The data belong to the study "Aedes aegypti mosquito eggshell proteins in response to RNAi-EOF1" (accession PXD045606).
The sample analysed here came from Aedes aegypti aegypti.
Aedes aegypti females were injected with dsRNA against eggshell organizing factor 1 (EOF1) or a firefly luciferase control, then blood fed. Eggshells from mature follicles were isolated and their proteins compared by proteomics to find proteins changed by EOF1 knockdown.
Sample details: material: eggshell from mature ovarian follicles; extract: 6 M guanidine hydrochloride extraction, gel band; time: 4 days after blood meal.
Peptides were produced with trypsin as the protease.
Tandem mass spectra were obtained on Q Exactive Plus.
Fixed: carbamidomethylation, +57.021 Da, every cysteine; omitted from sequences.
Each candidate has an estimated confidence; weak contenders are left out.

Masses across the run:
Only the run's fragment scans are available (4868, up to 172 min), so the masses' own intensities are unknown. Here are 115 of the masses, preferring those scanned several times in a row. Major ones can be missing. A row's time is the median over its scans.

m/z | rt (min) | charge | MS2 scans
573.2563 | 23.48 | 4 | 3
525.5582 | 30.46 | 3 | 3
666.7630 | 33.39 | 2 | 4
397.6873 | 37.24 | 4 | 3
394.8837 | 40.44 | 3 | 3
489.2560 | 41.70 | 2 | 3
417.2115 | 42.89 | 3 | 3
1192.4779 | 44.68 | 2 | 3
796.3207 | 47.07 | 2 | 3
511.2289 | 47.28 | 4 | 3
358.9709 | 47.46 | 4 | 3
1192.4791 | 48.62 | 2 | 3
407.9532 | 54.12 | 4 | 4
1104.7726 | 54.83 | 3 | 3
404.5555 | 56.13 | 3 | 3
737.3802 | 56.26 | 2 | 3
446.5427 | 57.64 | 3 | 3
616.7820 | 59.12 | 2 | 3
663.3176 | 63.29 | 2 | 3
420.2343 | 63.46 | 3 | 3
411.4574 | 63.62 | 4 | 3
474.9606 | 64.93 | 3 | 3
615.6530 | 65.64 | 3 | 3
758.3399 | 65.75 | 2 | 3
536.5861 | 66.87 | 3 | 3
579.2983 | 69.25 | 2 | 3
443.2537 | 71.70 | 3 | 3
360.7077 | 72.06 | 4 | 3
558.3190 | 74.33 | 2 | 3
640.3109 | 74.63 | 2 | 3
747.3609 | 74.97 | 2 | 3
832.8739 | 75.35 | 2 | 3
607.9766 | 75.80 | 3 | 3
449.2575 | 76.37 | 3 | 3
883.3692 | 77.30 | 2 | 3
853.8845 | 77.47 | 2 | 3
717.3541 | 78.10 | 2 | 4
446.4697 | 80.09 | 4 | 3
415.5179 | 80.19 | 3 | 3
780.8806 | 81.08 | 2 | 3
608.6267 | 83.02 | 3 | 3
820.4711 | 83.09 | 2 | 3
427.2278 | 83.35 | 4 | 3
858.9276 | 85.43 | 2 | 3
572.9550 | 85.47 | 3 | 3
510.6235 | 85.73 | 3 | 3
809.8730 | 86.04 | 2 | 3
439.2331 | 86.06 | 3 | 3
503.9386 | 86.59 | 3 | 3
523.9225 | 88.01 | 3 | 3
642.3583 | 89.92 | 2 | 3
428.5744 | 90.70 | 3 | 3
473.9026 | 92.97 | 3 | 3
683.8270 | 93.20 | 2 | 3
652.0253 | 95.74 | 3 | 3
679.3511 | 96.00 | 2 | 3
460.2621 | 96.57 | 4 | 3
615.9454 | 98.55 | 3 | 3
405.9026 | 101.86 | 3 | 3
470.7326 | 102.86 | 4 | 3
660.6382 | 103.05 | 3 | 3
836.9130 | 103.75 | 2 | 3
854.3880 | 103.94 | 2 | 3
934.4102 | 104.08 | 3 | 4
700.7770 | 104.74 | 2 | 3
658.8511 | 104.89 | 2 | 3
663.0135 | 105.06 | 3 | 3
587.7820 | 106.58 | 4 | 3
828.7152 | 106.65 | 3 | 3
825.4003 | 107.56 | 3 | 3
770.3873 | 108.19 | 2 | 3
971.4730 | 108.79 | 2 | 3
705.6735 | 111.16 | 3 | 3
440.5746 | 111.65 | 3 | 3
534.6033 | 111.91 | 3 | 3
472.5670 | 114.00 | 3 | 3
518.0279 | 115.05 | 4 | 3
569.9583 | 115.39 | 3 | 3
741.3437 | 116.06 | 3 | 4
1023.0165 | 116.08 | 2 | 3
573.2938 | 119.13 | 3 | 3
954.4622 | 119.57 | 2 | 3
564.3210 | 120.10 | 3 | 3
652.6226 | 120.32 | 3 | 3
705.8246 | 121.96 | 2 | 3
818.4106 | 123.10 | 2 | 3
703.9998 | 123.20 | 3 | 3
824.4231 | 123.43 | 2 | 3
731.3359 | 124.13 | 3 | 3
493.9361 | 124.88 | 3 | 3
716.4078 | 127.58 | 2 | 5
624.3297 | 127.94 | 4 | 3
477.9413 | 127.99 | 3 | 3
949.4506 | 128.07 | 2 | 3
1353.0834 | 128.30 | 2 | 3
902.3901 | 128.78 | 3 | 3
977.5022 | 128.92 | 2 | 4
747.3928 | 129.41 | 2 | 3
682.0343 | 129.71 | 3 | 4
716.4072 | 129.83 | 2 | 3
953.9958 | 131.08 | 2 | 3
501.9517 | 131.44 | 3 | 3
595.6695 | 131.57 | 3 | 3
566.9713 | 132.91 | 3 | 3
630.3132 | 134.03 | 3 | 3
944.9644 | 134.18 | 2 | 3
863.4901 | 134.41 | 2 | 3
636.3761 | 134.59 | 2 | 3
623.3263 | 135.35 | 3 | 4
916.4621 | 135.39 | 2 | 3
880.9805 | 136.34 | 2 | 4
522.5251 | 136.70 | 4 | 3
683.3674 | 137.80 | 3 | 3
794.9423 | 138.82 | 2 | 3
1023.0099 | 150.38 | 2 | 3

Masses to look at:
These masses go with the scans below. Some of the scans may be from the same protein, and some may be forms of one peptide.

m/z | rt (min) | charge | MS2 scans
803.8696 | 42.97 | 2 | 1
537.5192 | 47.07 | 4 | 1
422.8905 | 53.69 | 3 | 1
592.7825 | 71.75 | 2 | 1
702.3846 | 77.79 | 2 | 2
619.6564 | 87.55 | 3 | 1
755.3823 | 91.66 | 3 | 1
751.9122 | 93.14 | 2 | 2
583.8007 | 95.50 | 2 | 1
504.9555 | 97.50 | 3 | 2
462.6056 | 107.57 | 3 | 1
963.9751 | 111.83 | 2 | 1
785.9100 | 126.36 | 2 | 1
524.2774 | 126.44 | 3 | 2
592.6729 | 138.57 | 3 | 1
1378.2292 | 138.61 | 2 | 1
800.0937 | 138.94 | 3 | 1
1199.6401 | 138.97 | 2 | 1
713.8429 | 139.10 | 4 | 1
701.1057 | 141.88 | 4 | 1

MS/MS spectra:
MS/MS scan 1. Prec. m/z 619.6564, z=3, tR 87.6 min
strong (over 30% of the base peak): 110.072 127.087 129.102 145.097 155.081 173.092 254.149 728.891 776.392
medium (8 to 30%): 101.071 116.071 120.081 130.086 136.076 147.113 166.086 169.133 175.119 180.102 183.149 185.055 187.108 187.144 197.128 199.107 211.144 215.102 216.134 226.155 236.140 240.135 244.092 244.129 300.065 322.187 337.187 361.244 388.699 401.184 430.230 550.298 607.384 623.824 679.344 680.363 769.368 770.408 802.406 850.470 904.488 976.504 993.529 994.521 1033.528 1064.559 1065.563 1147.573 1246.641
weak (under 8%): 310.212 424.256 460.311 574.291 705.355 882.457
Marked peaks: 776.39 (y6+), 155.08 (b2+), 728.89 (y12++), 254.15 (b3+), 127.09 (a2+), 322.19 (y2+), 401.18 (b4+), 183.15 (int PI-CO), 211.14 (int PI), 120.08 (immonium F), 1147.57 (y9+), 169.13 (int PV-CO), 770.41 (y13-CH4SO++), 226.16 (a3+), 623.82 (y10++), 1246.64 (y10+), 236.14 (b3-H2O+), 904.49 (y7+), 388.70 (y6++), 175.12 (y1+), 1033.53 (y8+), 550.30 (y4+), 197.13 (int PV), 679.34 (y5+), 802.41 (y13++), 680.36 (y11++), 337.19 (b4-CH4SO+), 244.09 (int NE), 574.29 (y9++), 310.21 (int PIV), 424.26 (int PIVN)
Interpretation: GPVM[Oxidation]PIVNEKPEVEFR
P(correct): 99%

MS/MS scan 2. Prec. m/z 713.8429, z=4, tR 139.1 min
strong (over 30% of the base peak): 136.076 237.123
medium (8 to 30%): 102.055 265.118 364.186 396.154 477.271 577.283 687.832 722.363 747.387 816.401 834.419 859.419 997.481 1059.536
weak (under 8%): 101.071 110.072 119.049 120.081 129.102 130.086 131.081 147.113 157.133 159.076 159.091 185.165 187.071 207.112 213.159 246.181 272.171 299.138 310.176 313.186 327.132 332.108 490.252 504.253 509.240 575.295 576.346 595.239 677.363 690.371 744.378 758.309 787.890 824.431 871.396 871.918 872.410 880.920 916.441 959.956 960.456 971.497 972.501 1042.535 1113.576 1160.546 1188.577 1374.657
Marked peaks: 136.08 (immonium Y), 237.12 (a2+), 265.12 (b2+), 364.19 (b3+), 816.40 (y14++), 687.83 (y11++), 859.42 (y7+), 477.27 (b4+), 102.06 (immonium E), 1059.54 (y9+), 722.36 (y6+), 880.92 (y15++), 185.17 (int VL-CO), 1374.66 (y11+), 1188.58 (y10+), 187.07 (int GE), 213.16 (int VL), 972.50 (y8+), 960.46 (y17++ iso1), 159.09 (immonium W), 120.08 (immonium F), 872.41 (y15-NH3++), 310.18 (y2+), 159.08 (int SA), 147.11 (y1+), 959.96 (y17++), 575.30 (y5+), 916.44 (y16++), 871.92 (y15-H2O++), 110.07 (immonium H), 131.08 (int SA-CO), 129.10 (y1-H2O+), 744.38 (y12++), 504.25 (y4+), 787.89 (y13++), 130.09 (y1-NH3+)
Interpretation: TYVLVGDGESAEGSIWESLHFAGHYK
P(correct): 99%

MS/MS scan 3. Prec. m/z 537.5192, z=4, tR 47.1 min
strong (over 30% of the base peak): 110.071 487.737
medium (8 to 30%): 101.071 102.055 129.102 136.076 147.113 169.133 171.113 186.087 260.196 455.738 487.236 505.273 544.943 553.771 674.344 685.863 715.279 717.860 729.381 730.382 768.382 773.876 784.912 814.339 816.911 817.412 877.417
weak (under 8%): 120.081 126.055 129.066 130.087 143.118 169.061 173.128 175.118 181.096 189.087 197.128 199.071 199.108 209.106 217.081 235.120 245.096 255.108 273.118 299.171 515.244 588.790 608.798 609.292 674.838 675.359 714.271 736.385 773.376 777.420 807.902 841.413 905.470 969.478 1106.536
Marked peaks: 110.07 (immonium H), 717.86 (y11++), 817.41 (y13++ iso1), 129.10 (y1-H2O+), 816.91 (y13++), 147.11 (y1+), 101.07 (immonium Q), 171.11 (b2+), 768.38 (y12++), 784.91 (y13-CH4SO++), 544.94 (y13+++), 136.08 (immonium Y), 102.06 (immonium E), 553.77 (y8++), 674.34 (y10++), 685.86 (y11-CH4SO++), 736.39 (y12-CH4SO++), 807.90 (y13-H2O++), 130.09 (y1-NH3+), 515.24 (b5+), 609.29 (y9-NH3++), 777.42 (y6-CH4SO+), 1106.54 (y8+), 143.12 (a2+), 299.17 (b3+), 841.41 (y6+), 969.48 (y7+), 608.80 (y9-H2O++), 273.12 (int GQS), 255.11 (int GQS-H2O)
Interpretation: LGQSEPTSLQHQM[Oxidation]EVYRK
P(correct): 99%

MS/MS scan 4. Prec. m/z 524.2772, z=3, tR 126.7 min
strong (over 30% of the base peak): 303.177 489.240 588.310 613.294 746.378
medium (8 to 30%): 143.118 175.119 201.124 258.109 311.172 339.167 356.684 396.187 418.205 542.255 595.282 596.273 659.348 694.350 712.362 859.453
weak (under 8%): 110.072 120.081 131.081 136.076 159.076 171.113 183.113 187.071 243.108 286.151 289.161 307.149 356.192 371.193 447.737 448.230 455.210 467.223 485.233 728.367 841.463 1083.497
Marked peaks: 303.18 (y2+), 746.38 (y7+), 588.31 (y5+), 489.24 (y4+), 613.29 (b7+), 659.35 (y6+), 859.45 (y8+), 712.36 (b8+), 418.21 (y3+), 595.28 (b7-H2O+), 596.27 (b7-NH3+), 694.35 (b8-H2O+), 542.26 (b6+), 175.12 (y1+), 258.11 (int GEA), 143.12 (int GI-CO), 201.12 (int LS), 396.19 (b5-NH3+), 339.17 (b4-NH3+), 286.15 (y2-NH3+), 183.11 (int LS-H2O), 356.19 (b4+), 131.08 (int SA-CO), 159.08 (int SA), 187.07 (int GE), 171.11 (int GI), 243.11 (b3+), 728.37 (y7-H2O+), 371.19 (int IGEA)
Interpretation: QGGIGEAVLSAVADQR
P(correct): 99%

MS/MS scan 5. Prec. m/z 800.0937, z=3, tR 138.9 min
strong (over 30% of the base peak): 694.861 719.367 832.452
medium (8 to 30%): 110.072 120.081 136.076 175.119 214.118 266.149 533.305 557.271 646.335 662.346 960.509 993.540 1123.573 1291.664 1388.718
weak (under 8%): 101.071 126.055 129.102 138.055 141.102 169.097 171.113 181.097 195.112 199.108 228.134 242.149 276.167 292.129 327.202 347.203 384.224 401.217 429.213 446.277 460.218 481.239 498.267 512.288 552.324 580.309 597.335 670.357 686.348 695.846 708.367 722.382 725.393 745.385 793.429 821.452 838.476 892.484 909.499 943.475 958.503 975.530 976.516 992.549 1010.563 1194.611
Marked peaks: 694.86 (y13++), 719.37 (y7+), 832.45 (y8+), 136.08 (immonium Y), 1291.66 (y12+), 557.27 (int PPAYQ), 1388.72 (y13+), 960.51 (y9+), 214.12 (b2+), 533.31 (y5+), 266.15 (int PPA), 1123.57 (y10+), 646.34 (y12++), 175.12 (y1+), 993.54 (b10-NH3+), 662.35 (y6+), 169.10 (int PA), 1010.56 (b10+), 725.39 (b7+), 597.34 (b6+), 992.55 (b10-H2O+), 498.27 (b5+), 347.20 (y3+), 686.35 (y13-NH3++), 580.31 (b6-NH3+), 429.21 (int PPAY), 292.13 (int YQ), 481.24 (b5-NH3+), 101.07 (immonium Q), 708.37 (b7-NH3+), 1194.61 (y11+), 892.48 (b9-NH3+), 228.13 (int NI), 670.36 (int PPAYQL), 943.48 (y9-NH3+), 838.48 (b8+), 171.11 (int IG), 141.10 (int PA-CO), 460.22 (int PAYQ), 821.45 (b8-NH3+), 276.17 (y2+), 195.11 (int PP), 384.22 (b4+), 446.28 (y4+), 199.11 (int TP), 242.15 (int QL), 745.39 (y14++), 181.10 (int TP-H2O), 327.20 (b3+)
Interpretation: VNIGNVQLATPPAYQLGESVATR
P(correct): 99%

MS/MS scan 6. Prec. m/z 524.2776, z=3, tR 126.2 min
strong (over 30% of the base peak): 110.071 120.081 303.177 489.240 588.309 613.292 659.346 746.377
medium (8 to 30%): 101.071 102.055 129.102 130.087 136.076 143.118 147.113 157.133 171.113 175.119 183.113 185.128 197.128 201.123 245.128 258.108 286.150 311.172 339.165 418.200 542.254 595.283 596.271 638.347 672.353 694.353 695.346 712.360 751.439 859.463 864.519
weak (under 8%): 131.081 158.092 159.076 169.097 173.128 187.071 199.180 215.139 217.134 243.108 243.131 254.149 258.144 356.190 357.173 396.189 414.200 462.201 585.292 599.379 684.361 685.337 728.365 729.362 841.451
The same precursor as scan 4. The peaks in common include that scan's y1+, y2+, y3+, y4+, y5+, y6+, y7+ and y8+.
Marked peaks: 303.18 (y2+), 746.38 (y7+), 489.24 (y4+), 588.31 (y5+), 659.35 (y6+), 613.29 (b7+), 712.36 (b8+), 859.46 (y8+), 595.28 (b7-H2O+), 175.12 (y1+), 201.12 (int LS), 596.27 (b7-NH3+), 694.35 (b8-H2O+), 143.12 (int GI-CO), 418.20 (y3+), 183.11 (int LS-H2O), 258.11 (int GEA), 101.07 (a1+), 339.17 (b4-NH3+), 542.25 (b6+), 171.11 (int GI), 102.06 (immonium E), 286.15 (y2-NH3+), 173.13 (int LS-CO), 396.19 (b5-NH3+), 131.08 (int SA-CO), 258.14 (int SAV), 159.08 (int SA), 356.19 (b4+), 841.45 (y8-H2O+), 187.07 (int GE), 243.11 (b3+), 414.20 (int VADQ), 158.09 (a2+), 684.36 (y14-H2O++), 728.37 (y7-H2O+)
Interpretation: QGGIGEAVLSAVADQR
P(correct): 99%

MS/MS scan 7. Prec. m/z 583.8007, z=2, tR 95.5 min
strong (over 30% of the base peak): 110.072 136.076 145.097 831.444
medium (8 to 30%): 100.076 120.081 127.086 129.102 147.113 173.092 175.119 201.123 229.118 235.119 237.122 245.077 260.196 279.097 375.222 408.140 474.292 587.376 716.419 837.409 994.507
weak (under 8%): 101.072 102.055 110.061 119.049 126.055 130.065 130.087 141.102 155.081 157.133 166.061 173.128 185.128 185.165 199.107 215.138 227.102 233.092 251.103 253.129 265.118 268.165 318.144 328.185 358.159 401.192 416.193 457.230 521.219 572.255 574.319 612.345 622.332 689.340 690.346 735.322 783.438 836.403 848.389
Marked peaks: 136.08 (immonium Y), 145.10 (a2+), 831.44 (y7+), 260.20 (y2+), 173.09 (b2+), 994.51 (y8+), 375.22 (y3+), 201.12 (int DL-CO), 474.29 (y4+), 237.12 (int TY-CO), 147.11 (y1+), 129.10 (y1-H2O+), 716.42 (y6+), 229.12 (int DL), 408.14 (int YDE), 279.10 (int YD), 587.38 (y5+), 245.08 (int DE), 358.16 (int DEI), 251.10 (int YD-CO), 130.09 (y1-NH3+), 328.19 (int IVD), 457.23 (int DEIV), 265.12 (int TY), 318.14 (b3-H2O+), 102.06 (immonium E), 155.08 (b2-H2O+)
Interpretation: ATYDEIVDLK
P(correct): 99%

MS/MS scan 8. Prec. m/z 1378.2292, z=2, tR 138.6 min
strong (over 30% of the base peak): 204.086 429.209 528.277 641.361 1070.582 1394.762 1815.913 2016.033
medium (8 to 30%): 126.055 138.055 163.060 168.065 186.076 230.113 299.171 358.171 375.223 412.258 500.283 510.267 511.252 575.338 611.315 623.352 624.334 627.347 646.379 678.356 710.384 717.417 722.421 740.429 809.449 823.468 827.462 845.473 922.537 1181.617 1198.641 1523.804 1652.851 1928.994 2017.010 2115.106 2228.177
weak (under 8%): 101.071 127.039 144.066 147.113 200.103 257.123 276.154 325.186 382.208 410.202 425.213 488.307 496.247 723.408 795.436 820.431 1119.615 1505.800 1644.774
Marked peaks: 1394.76 (y13+), 1070.58 (y10+), 528.28 (b5+), 1815.91 (y16+), 641.36 (b6+), 2016.03 (y18+), 429.21 (b4+), 1523.80 (y14+), 740.43 (b7+), 2115.11 (y19+), 1652.85 (y15+), 358.17 (b3+), 299.17 (int QAV), 375.22 (y3+), 575.34 (y5+), 1198.64 (y11+), 230.11 (b2+), 922.54 (b9-H2O+), 510.27 (b5-H2O+), 1181.62 (y11-NH3+), 646.38 (y6+), 1928.99 (y17+), 717.42 (y7+), 623.35 (b6-H2O+), 827.46 (b8+), 2228.18 (y20+), 809.45 (b8-H2O+), 624.33 (b6-NH3+), 511.25 (b5-NH3+), 500.28 (a5+), 412.26 (int QAVI), 678.36 (int PVQPQQ), 722.42 (b7-H2O+), 845.47 (y8+), 200.10 (int QA), 1505.80 (y14-H2O+), 496.25 (int PQQAA), 147.11 (y1+), 723.41 (b7-NH3+), 325.19 (int PVQ), 488.31 (y4+), 101.07 (immonium Q), 276.15 (y2+), 425.21 (int PQQA), 257.12 (int QQ)
Interpretation: TQQAVIVSIYEEPVQPQQAASIVEK
P(correct): 99%

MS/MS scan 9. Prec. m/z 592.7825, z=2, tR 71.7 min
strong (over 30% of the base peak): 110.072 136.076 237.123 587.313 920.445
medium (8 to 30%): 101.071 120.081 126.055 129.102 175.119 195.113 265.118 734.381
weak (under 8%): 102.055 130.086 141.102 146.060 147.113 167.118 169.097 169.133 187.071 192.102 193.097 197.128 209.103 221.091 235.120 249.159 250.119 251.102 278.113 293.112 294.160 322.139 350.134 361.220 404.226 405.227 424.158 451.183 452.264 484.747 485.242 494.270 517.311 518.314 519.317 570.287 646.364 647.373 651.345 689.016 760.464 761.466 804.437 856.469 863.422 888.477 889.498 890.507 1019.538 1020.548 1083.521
Marked peaks: 237.12 (a2+), 920.45 (y8+), 136.08 (immonium Y), 587.31 (y5+), 734.38 (y6+), 265.12 (b2+), 120.08 (immonium F), 175.12 (y1+), 361.22 (y3+), 863.42 (y7+), 322.14 (b3+), 102.06 (immonium E), 193.10 (int YG-CO), 570.29 (y5-NH3+), 221.09 (int YG), 350.13 (int YGE), 187.07 (int GE), 294.16 (y5++), 451.18 (b4+)
Interpretation: TYGEFPESVR
P(correct): 99%

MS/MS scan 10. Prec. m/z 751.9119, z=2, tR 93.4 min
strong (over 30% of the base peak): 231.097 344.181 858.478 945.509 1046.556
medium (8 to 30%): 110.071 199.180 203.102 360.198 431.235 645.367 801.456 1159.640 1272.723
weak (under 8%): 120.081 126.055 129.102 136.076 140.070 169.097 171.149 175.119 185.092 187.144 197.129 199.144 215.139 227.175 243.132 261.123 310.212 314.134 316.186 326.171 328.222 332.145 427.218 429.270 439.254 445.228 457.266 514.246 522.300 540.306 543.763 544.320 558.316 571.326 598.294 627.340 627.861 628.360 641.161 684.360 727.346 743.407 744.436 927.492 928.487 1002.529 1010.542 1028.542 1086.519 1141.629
Marked peaks: 231.10 (b2+), 1046.56 (y11+), 344.18 (b3+), 945.51 (y10+), 858.48 (y9+), 1159.64 (y12+), 645.37 (y6+), 203.10 (a2+), 801.46 (y8+), 360.20 (y3+), 431.24 (y4+), 199.18 (int LL-CO), 1272.72 (y13+), 227.18 (int LL), 175.12 (y1+), 215.14 (int LT), 544.32 (y5+), 744.44 (y7+), 457.27 (b4+), 328.22 (int LLT), 326.17 (b3-H2O+), 1028.54 (y11-H2O+), 439.25 (b4-H2O+), 429.27 (a4+), 310.21 (int LLT-H2O), 558.32 (b5+), 540.31 (b5-H2O+), 628.36 (y13-H2O++ iso1), 243.13 (int EL), 1141.63 (y12-H2O+), 928.49 (y10-NH3+), 927.49 (y10-H2O+), 197.13 (int LT-H2O), 627.86 (y13-H2O++), 316.19 (a3+), 187.14 (int LT-CO), 684.36 (b7-H2O+), 627.34 (b6-H2O+)
Interpretation: TELLTSGGVTLAGQR
P(correct): 99%

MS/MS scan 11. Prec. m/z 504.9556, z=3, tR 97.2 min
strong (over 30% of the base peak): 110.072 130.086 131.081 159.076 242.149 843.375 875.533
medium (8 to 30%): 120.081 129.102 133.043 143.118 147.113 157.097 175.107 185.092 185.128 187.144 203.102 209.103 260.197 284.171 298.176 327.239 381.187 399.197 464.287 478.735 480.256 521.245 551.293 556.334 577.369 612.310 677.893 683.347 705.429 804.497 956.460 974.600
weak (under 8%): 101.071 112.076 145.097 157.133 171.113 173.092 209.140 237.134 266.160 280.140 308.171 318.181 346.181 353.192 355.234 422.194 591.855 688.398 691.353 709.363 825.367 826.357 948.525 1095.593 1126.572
Marked peaks: 131.08 (a2+), 130.09 (y1-NH3+), 159.08 (b2+), 110.07 (immonium H), 242.15 (int QL), 875.53 (y8+), 147.11 (y1+), 120.08 (immonium F), 974.60 (y9+), 381.19 (int TAAH), 464.29 (y4+), 677.89 (y13++), 260.20 (y2+), 577.37 (y5+), 143.12 (int VA-CO), 705.43 (y6+), 556.33 (y10++), 804.50 (y7+), 129.10 (y1-H2O+), 209.10 (int AH), 521.25 (b6-H2O+), 280.14 (int AAH), 101.07 (immonium Q), 688.40 (y6-NH3+), 173.09 (int AT), 171.11 (int VA), 237.13 (int HV), 709.36 (b8+), 346.18 (b8-H2O++), 145.10 (int AT-CO), 308.17 (int AHV), 591.86 (y11++), 318.18 (int LGF), 691.35 (b8-H2O+), 209.14 (int HV-CO)
Interpretation: SATAAHVAVQLGFIK
P(correct): 99%
Probable second peptide in the scan: TTLAGIICANVDHK (3+), giving 203.10 (b2+), 284.17 (y2+), 399.20 (y3+), 612.31 (y5+), 683.35 (y6+), 843.38 (y7+), 956.46 (y8+), 1126.57 (y10+)

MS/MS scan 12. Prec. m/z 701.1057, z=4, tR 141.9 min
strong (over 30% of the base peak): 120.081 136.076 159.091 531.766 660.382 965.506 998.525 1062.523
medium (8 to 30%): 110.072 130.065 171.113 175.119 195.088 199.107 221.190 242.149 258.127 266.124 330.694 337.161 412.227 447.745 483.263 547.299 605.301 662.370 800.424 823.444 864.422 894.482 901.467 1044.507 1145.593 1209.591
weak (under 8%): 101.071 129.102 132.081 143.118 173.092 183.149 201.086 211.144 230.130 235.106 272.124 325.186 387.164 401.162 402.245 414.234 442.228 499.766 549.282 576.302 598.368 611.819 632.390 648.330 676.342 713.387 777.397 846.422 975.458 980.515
Marked peaks: 136.08 (immonium Y), 159.09 (immonium W), 120.08 (immonium F), 1062.52 (y9+), 660.38 (b7+), 998.53 (y9-CH4SO+), 531.77 (y9++), 412.23 (b8++), 447.75 (b9++), 547.30 (b6+), 864.42 (y7+), 823.44 (b8+), 337.16 (b4+), 662.37 (y5+), 894.48 (b9+), 1209.59 (y10+), 1044.51 (y9-H2O+), 171.11 (int GL), 175.12 (y1+), 110.07 (immonium H), 800.42 (y7-CH4SO+), 901.47 (y8-CH4SO+), 605.30 (y10++), 483.26 (b10++), 266.12 (b3+), 330.69 (b7++), 199.11 (int PT), 1145.59 (y10-CH4SO+), 242.15 (int AGL), 195.09 (b2+), 201.09 (int AE), 598.37 (y5-CH4SO+), 549.28 (y4+), 611.82 (b12++), 777.40 (y6+), 576.30 (b11++), 387.16 (int WAE), 183.15 (int PI-CO), 499.77 (y9-CH4SO++), 632.39 (a7+), 211.14 (int PI), 272.12 (int AEA), 235.11 (int YA), 676.34 (b13++), 402.25 (y3+), 143.12 (int GL-CO), 173.09 (int AE-CO)
Interpretation: GHAAPILYAAWAEAGLFPTSDLM[Oxidation]NLR
P(correct): 99%

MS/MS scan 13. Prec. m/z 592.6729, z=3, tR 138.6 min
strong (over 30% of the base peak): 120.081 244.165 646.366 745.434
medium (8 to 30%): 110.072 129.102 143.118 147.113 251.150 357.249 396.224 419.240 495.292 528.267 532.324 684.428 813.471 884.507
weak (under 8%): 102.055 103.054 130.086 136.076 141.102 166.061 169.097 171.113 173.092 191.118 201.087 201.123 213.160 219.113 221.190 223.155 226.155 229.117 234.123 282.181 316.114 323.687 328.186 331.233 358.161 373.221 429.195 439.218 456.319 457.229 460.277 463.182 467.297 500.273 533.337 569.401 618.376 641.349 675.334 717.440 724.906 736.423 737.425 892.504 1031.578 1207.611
Marked peaks: 120.08 (immonium F), 244.17 (y2+), 646.37 (b6+), 745.43 (b7+), 884.51 (y8+), 251.15 (b2+), 396.22 (int PAIN), 357.25 (y3+), 110.07 (immonium H), 147.11 (y1+), 813.47 (y7+), 495.29 (int PAINV), 532.32 (b5+), 129.10 (y1-H2O+), 684.43 (y6+), 419.24 (b4+), 169.10 (int PA), 316.11 (int AED), 1031.58 (y9+), 130.09 (y1-NH3+), 429.20 (int AEDL), 282.18 (int PAI), 717.44 (a7+), 226.16 (y2-H2O+), 102.06 (immonium E), 328.19 (int DLV), 457.23 (int EDLV), 358.16 (int EDL), 323.69 (b6++), 191.12 (int FA-CO), 569.40 (y5+), 201.09 (int AE), 456.32 (y4+), 219.11 (int FA), 373.22 (b7++), 141.10 (int PA-CO), 1207.61 (b11+), 229.12 (int DL), 892.50 (b8+), 223.16 (a2+), 618.38 (a6+), 173.09 (int AE-CO), 201.12 (int DL-CO), 463.18 (int FAED), 213.16 (int LV)
Interpretation: LHPAINVFAEDLVLPK
P(correct): 99%

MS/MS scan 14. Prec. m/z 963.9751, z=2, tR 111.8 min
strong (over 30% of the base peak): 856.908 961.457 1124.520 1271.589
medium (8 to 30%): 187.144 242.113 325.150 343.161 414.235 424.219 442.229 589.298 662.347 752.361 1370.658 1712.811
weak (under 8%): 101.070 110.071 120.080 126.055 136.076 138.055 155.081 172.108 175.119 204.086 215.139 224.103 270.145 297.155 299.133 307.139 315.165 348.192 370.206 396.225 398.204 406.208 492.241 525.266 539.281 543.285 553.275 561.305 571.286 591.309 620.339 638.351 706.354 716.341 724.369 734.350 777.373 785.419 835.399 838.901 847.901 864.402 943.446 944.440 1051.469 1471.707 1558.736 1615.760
Marked peaks: 961.46 (y9+), 1271.59 (y11+), 1124.52 (y10+), 856.91 (y16++), 187.14 (a2+), 442.23 (int PGSTV), 1712.81 (y16+), 242.11 (int PGS), 343.16 (int PGST), 1370.66 (y12+), 589.30 (int PGSTVF), 662.35 (y6+), 1471.71 (y13+), 155.08 (int PG), 492.24 (y4+), 224.10 (int PGS-H2O), 215.14 (b2+), 175.12 (y1+), 1615.76 (y15+), 864.40 (y8+), 847.90 (y16-H2O++), 136.08 (immonium Y), 1558.74 (y14+), 638.35 (b7-H2O+), 591.31 (y5+), 348.19 (int TVF), 943.45 (y9-H2O+), 120.08 (immonium F), 785.42 (b8-H2O+), 539.28 (b6-H2O+), 777.37 (y7+)
Interpretation: TIPGSTVFYPSDAVSTER
P(correct): 99%

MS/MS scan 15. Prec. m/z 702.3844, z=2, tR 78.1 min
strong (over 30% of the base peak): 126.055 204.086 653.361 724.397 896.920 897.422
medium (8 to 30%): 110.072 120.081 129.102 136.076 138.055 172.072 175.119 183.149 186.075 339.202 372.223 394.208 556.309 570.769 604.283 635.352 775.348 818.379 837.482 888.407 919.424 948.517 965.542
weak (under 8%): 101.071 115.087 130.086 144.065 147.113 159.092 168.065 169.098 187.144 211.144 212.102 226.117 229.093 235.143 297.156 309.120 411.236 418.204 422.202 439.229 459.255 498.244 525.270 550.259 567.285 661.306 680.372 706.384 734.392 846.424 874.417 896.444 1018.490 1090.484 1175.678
Marked peaks: 653.36 (y6+), 724.40 (y7+), 837.48 (y8+), 372.22 (y3+), 339.20 (int PLQ), 965.54 (y9+), 635.35 (y6-H2O+), 172.07 (b2+), 556.31 (y5+), 948.52 (y9-NH3+), 129.10 (y1-H2O+), 550.26 (b6-NH3+), 229.09 (b3+), 422.20 (b5-NH3+), 147.11 (y1+), 1175.68 (y11+), 567.29 (b6+), 411.24 (a5+), 309.12 (b4-NH3+), 439.23 (b5+), 101.07 (immonium Q), 706.38 (y7-H2O+), 459.26 (y4+), 680.37 (b7+), 212.10 (int GGP), 130.09 (y1-NH3+)
Interpretation: NGGPLQIAPPSPQK
P(correct): 99%

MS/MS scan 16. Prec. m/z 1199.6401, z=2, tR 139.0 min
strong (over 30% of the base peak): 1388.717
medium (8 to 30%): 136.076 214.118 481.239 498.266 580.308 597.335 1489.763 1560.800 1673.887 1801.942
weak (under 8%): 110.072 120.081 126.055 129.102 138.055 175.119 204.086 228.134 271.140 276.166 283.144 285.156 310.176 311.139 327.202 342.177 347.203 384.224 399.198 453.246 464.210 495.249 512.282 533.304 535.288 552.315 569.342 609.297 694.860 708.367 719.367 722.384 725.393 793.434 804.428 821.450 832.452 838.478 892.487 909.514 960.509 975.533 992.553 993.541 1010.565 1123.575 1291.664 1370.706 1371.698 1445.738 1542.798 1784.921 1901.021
Same neutral mass as scan 5, in a different charge state and at about the same time. Shared peaks include that scan's y5+, y7+, y8+, y9+, y10+, y12+, y13+ and y13++.
Marked peaks: 1388.72 (y13+), 1489.76 (y14+), 1560.80 (y15+), 1673.89 (y16+), 1801.94 (y17+), 136.08 (immonium Y), 498.27 (b5+), 214.12 (b2+), 597.34 (b6+), 481.24 (b5-NH3+), 580.31 (b6-NH3+), 694.86 (y13++), 1291.66 (y12+), 708.37 (b7-NH3+), 719.37 (y7+), 533.30 (y5+), 821.45 (b8-NH3+), 993.54 (b10-NH3+), 892.49 (b9-NH3+), 725.39 (b7+), 1784.92 (y17-NH3+), 347.20 (y3+), 399.20 (int NIGN), 271.14 (int GNV), 384.22 (b4+), 228.13 (int NI), 1123.58 (y10+), 1371.70 (y13-NH3+), 838.48 (b8+), 285.16 (int NIG), 310.18 (b3-NH3+), 832.45 (y8+), 1010.57 (b10+), 960.51 (y9+), 175.12 (y1+), 992.55 (b10-H2O+), 909.51 (b9+), 327.20 (b3+), 569.34 (a6+), 1901.02 (y18+), 1542.80 (y15-H2O+), 342.18 (int NVQ), 1370.71 (y13-H2O+), 276.17 (y2+)
Interpretation: VNIGNVQLATPPAYQLGESVATR
P(correct): 98%

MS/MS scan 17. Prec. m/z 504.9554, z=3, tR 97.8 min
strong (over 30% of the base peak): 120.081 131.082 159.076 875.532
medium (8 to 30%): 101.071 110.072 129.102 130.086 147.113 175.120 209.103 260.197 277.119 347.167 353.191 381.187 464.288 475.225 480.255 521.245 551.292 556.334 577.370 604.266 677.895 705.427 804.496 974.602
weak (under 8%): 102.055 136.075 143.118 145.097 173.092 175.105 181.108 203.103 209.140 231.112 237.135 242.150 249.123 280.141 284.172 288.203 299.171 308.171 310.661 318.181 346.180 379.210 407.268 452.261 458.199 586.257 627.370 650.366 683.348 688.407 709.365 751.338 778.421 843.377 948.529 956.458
Same precursor as scan 11. The peaks in common include scan 11's y4+, y5+, y6+, y7+, y8+, y9+, y10++ and y13++.
Marked peaks: 131.08 (a2+), 120.08 (immonium F), 159.08 (b2+), 875.53 (y8+), 110.07 (immonium H), 147.11 (y1+), 130.09 (y1-NH3+), 974.60 (y9+), 464.29 (y4+), 381.19 (int TAAH), 577.37 (y5+), 129.10 (y1-H2O+), 677.90 (y13++), 556.33 (y10++), 260.20 (y2+), 804.50 (y7+), 705.43 (y6+), 101.07 (immonium Q), 209.10 (int AH), 521.25 (b6-H2O+), 173.09 (int AT), 280.14 (int AAH), 242.15 (int QL), 688.41 (y6-NH3+), 145.10 (int AT-CO), 308.17 (int AHV), 237.14 (int HV), 318.18 (int LGF), 709.37 (b8+), 346.18 (b8-H2O++), 407.27 (y3+), 209.14 (int HV-CO), 379.21 (int AAHV), 310.66 (b7-H2O++), 627.37 (y12++), 181.11 (int AH-CO), 299.17 (int AVQ)
Interpretation: SATAAHVAVQLGFIK
P(correct): 99%

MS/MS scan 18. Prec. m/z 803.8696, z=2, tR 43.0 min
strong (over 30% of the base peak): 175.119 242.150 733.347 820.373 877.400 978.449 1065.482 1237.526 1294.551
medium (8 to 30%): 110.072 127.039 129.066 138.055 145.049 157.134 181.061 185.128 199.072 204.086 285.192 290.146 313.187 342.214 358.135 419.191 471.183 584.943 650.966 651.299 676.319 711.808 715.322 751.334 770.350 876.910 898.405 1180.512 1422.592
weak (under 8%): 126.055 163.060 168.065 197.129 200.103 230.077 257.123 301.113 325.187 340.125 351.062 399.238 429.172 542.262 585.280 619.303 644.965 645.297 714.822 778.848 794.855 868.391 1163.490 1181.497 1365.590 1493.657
Marked peaks: 877.40 (y9+), 1294.55 (y14+), 1065.48 (y11+), 242.15 (b3+), 175.12 (y1+), 978.45 (y10+), 733.35 (y7+), 1237.53 (y13+), 820.37 (y8+), 185.13 (b2+), 290.15 (y2+), 157.13 (a2+), 1180.51 (y12+), 285.19 (a4+), 419.19 (y3+), 313.19 (b4+), 711.81 (y16++), 676.32 (y6+), 129.07 (int AG), 619.30 (y5+), 200.10 (int AGA), 230.08 (int GGD), 301.11 (int AGGD), 542.26 (b7+), 1163.49 (y12-NH3+), 1365.59 (y15+), 794.86 (precursor-H2O++), 1493.66 (y17+), 257.12 (int AGAG)
Interpretation: LAGAGGDSTGSGGSLEDR
P(correct): 99%

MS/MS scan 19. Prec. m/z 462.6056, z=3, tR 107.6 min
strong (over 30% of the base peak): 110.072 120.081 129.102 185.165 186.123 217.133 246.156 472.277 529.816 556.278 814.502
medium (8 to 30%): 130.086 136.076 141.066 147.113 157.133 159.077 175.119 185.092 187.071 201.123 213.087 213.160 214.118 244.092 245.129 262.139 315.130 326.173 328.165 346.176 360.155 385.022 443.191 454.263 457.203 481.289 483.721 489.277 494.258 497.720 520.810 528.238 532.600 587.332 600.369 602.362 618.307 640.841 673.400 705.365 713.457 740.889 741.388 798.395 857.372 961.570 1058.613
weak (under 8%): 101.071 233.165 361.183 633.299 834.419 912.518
Marked peaks: 185.17 (a2+), 529.82 (y9++), 472.28 (y4+), 120.08 (immonium F), 814.50 (y7+), 217.13 (int PF-CO), 129.10 (y1-H2O+), 600.37 (y5+), 147.11 (y1+), 961.57 (y8+), 185.09 (int DP-CO), 262.14 (y2+), 245.13 (int PF), 520.81 (y9-H2O++), 713.46 (y6+), 213.09 (int DP), 130.09 (y1-NH3+), 346.18 (int PFT), 587.33 (y10++), 213.16 (b2+), 454.26 (y4-H2O+), 360.16 (int DPF), 481.29 (y8++), 326.17 (int LDP), 328.17 (int PFT-H2O)
Interpretation: VLDPFTIKPIDK
P(correct): 99%
Probable second peptide in the scan: NVQDAIADAEQRGEHALKDAR (5+), giving 175.12 (y1+), 214.12 (b2+), 246.16 (y2+), 361.18 (y3+), 457.20 (b4+), 489.28 (y4+), 528.24 (b5+), 602.36 (y5+), 673.40 (y6+)

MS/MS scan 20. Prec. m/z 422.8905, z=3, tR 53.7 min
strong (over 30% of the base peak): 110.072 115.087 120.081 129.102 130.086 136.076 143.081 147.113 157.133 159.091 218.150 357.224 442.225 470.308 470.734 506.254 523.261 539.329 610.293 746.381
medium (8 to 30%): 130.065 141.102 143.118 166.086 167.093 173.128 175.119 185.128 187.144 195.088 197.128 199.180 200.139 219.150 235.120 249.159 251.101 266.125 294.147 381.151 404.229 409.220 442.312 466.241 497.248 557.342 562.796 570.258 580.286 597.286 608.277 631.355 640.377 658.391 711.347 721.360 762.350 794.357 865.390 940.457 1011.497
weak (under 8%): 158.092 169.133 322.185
Marked peaks: 110.07 (immonium H), 115.09 (a2+), 506.25 (y10++), 147.11 (y1+), 129.10 (y1-H2O+), 157.13 (int AI-CO), 442.23 (y8++), 143.08 (b2+), 746.38 (y7+), 470.73 (y9++), 218.15 (y2+), 130.09 (y1-NH3+), 159.09 (immonium W), 631.36 (y6+), 185.13 (int AI), 404.23 (y3+), 195.09 (int GH), 940.46 (y9+), 562.80 (y11++), 266.13 (int AGH), 1011.50 (y10+), 167.09 (int GH-CO), 497.25 (y10-H2O++), 381.15 (int AGHD), 200.14 (y2-H2O+)
Interpretation: AAIAGHDGGIWAK
P(correct): 99%

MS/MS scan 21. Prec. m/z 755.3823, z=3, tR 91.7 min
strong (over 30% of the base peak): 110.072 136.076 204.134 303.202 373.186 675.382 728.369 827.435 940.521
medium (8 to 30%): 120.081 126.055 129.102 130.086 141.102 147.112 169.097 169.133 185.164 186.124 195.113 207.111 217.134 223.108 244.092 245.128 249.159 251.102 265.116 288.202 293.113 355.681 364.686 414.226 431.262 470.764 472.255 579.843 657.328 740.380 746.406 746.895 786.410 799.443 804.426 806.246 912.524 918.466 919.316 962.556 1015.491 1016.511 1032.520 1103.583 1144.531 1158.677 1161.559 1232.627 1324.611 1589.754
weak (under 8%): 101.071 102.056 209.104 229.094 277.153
Marked peaks: 827.44 (b8+), 136.08 (immonium Y), 940.52 (b9+), 675.38 (y6+), 204.13 (y2+), 728.37 (b7+), 373.19 (int PFQ), 303.20 (y3+), 129.10 (y1-H2O+), 1032.52 (y9+), 799.44 (a8+), 414.23 (b8++), 912.52 (a9+), 364.69 (b7++), 1103.58 (b10+), 244.09 (int EN), 1161.56 (y10+), 147.11 (y1+), 293.11 (int YE), 918.47 (y8+), 1232.63 (b11+), 120.08 (immonium F), 1324.61 (y11+), 804.43 (y7+), 249.16 (int LY-CO), 472.26 (int PFQV), 431.26 (y4+), 1589.75 (b14+), 470.76 (b9++), 657.33 (b6+), 186.12 (y2-H2O+), 1144.53 (y10-NH3+), 1015.49 (y9-NH3+), 130.09 (y1-NH3+), 355.68 (b7-H2O++), 217.13 (int PF-CO), 265.12 (int YE-CO), 786.41 (y7-H2O+), 245.13 (int PF), 277.15 (int LY), 101.07 (immonium Q), 102.06 (immonium E), 229.09 (int NN)
Interpretation: TSRPNTAVLYENNEPFQVGK
P(correct): 99%

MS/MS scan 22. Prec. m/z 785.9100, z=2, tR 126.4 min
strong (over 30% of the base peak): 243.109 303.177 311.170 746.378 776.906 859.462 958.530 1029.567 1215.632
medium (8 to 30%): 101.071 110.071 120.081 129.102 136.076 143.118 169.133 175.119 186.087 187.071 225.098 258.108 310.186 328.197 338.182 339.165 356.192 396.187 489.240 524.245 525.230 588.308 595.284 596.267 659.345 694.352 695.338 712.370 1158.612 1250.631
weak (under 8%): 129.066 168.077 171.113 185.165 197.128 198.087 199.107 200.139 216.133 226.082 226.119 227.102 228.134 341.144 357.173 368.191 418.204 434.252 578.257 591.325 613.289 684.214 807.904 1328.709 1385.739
The same neutral mass as scan 4, at another charge and at about the same time. The peaks in common include scan 4's y1+, y2+, y3+, y4+, y5+, y6+, y7+ and y8+.
Marked peaks: 303.18 (y2+), 859.46 (y8+), 1215.63 (y12+), 746.38 (y7+), 1029.57 (y10+), 958.53 (y9+), 776.91 (precursor-H2O++), 243.11 (b3+), 525.23 (b6-NH3+), 596.27 (b7-NH3+), 396.19 (b5-NH3+), 339.17 (b4-NH3+), 659.35 (y6+), 186.09 (b2+), 1158.61 (y11+), 489.24 (y4+), 258.11 (int GEA), 588.31 (y5+), 328.20 (a4+), 101.07 (a1+), 356.19 (b4+), 175.12 (y1+), 143.12 (int GI-CO), 524.25 (b6-H2O+), 338.18 (b4-H2O+), 595.28 (b7-H2O+), 187.07 (int GE), 225.10 (b3-H2O+), 695.34 (b8-NH3+), 1250.63 (b14-H2O+), 694.35 (b8-H2O+), 1385.74 (y14+), 228.13 (int GGI), 226.08 (b3-NH3+), 613.29 (b7+), 1328.71 (y13+), 418.20 (y3+), 357.17 (int GIGE), 168.08 (b2-H2O+), 171.11 (int GI)
Interpretation: QGGIGEAVLSAVADQR
P(correct): 99%

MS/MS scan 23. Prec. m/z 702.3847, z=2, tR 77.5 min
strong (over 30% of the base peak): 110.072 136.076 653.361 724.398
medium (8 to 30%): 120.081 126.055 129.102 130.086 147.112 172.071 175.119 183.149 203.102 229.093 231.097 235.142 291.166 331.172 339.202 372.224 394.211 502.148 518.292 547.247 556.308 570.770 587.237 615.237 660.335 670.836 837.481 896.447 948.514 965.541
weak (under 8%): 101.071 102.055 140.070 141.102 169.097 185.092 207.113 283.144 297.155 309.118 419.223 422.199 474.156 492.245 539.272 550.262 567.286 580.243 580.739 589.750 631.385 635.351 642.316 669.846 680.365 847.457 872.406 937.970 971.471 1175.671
Same precursor as scan 15. Shared peaks include scan 15's y1+, y3+, y5+, y6+, y7+, y8+, y9+ and y11+.
Marked peaks: 653.36 (y6+), 724.40 (y7+), 837.48 (y8+), 372.22 (y3+), 339.20 (int PLQ), 147.11 (y1+), 129.10 (y1-H2O+), 172.07 (b2+), 965.54 (y9+), 948.51 (y9-NH3+), 229.09 (b3+), 556.31 (y5+), 130.09 (y1-NH3+), 635.35 (y6-H2O+), 422.20 (b5-NH3+), 550.26 (b6-NH3+), 101.07 (immonium Q), 169.10 (int AP), 141.10 (int AP-CO), 567.29 (b6+), 185.09 (int PS), 680.37 (b7+), 1175.67 (y11+), 309.12 (b4-NH3+)
Interpretation: NGGPLQIAPPSPQK
P(correct): 99%

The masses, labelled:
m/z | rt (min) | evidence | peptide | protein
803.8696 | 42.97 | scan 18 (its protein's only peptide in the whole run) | LAGAGGDSTGSGGSLEDR | AAEL003206-PA (A0A1S4F411) (rests on one peptide)
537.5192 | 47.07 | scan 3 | LGQSEPTSLQHQM[Oxidation]EVYRK | transketolase (A0A1S4F7W7)
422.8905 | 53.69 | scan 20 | AAIAGHDGGIWAK | Profilin (A6KW70)
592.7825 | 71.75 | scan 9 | TYGEFPESVR | Eukaryotic translation initiation factor 4C (Q17CZ6)
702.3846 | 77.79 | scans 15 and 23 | NGGPLQIAPPSPQK | transketolase (A0A1S4F7W7)
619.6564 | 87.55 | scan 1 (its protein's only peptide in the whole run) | GPVM[Oxidation]PIVNEKPEVEFR | 60S ribosomal protein L13 (A0A903U2Z5) (rests on one peptide)
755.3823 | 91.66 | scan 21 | TSRPNTAVLYENNEPFQVGK | transketolase (A0A1S4F7W7)
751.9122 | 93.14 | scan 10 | TELLTSGGVTLAGQR | Profilin (A6KW70)
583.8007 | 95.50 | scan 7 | ATYDEIVDLK | AAEL005756-PA (Q178W8)
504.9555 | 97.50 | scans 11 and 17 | SATAAHVAVQLGFIK | AAEL005756-PA (Q178W8)
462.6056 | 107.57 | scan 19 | VLDPFTIKPIDK | transketolase (A0A1S4F7W7)
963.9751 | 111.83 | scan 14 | TIPGSTVFYPSDAVSTER | transketolase (A0A1S4F7W7)
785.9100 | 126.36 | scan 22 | QGGIGEAVLSAVADQR | transketolase (A0A1S4F7W7)
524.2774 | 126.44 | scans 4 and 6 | QGGIGEAVLSAVADQR | transketolase (A0A1S4F7W7)
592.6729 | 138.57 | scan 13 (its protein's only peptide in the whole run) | LHPAINVFAEDLVLPK | AAEL007590-PA (Q171L8) (rests on one peptide)
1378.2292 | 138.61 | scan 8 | TQQAVIVSIYEEPVQPQQAASIVEK | Profilin (A6KW70)
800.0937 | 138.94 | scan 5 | VNIGNVQLATPPAYQLGESVATR | transketolase (A0A1S4F7W7)
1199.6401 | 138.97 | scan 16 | VNIGNVQLATPPAYQLGESVATR | transketolase (A0A1S4F7W7)
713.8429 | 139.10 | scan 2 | TYVLVGDGESAEGSIWESLHFAGHYK | transketolase (A0A1S4F7W7)
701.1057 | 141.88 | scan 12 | GHAAPILYAAWAEAGLFPTSDLM[Oxidation]NLR | transketolase (A0A1S4F7W7)

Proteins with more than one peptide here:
- Scans 2, 3, 4, 5, 6, 12, 14, 15, 16, 19, 21, 22 and 23: 9 peptides of transketolase (AaeL_AAEL004434, A0A1S4F7W7). These scans cover residues 76-101, 149-174, 187-204, 282-295, 301-323, 444-461, 477-496, 536-547 and 570-585 of its 627 residues.
- Scans 7, 11 and 17: 2 peptides of AAEL005756-PA (AaeL_AAEL005756, Q178W8). These scans cover residues 43-52 and 121-135 of its 246 residues.
- Scans 8, 10 and 20: 3 peptides of Profilin (AaeL_AAEL013353, A6KW70). These scans cover residues 20-32, 53-67 and 92-116 of its 126 residues.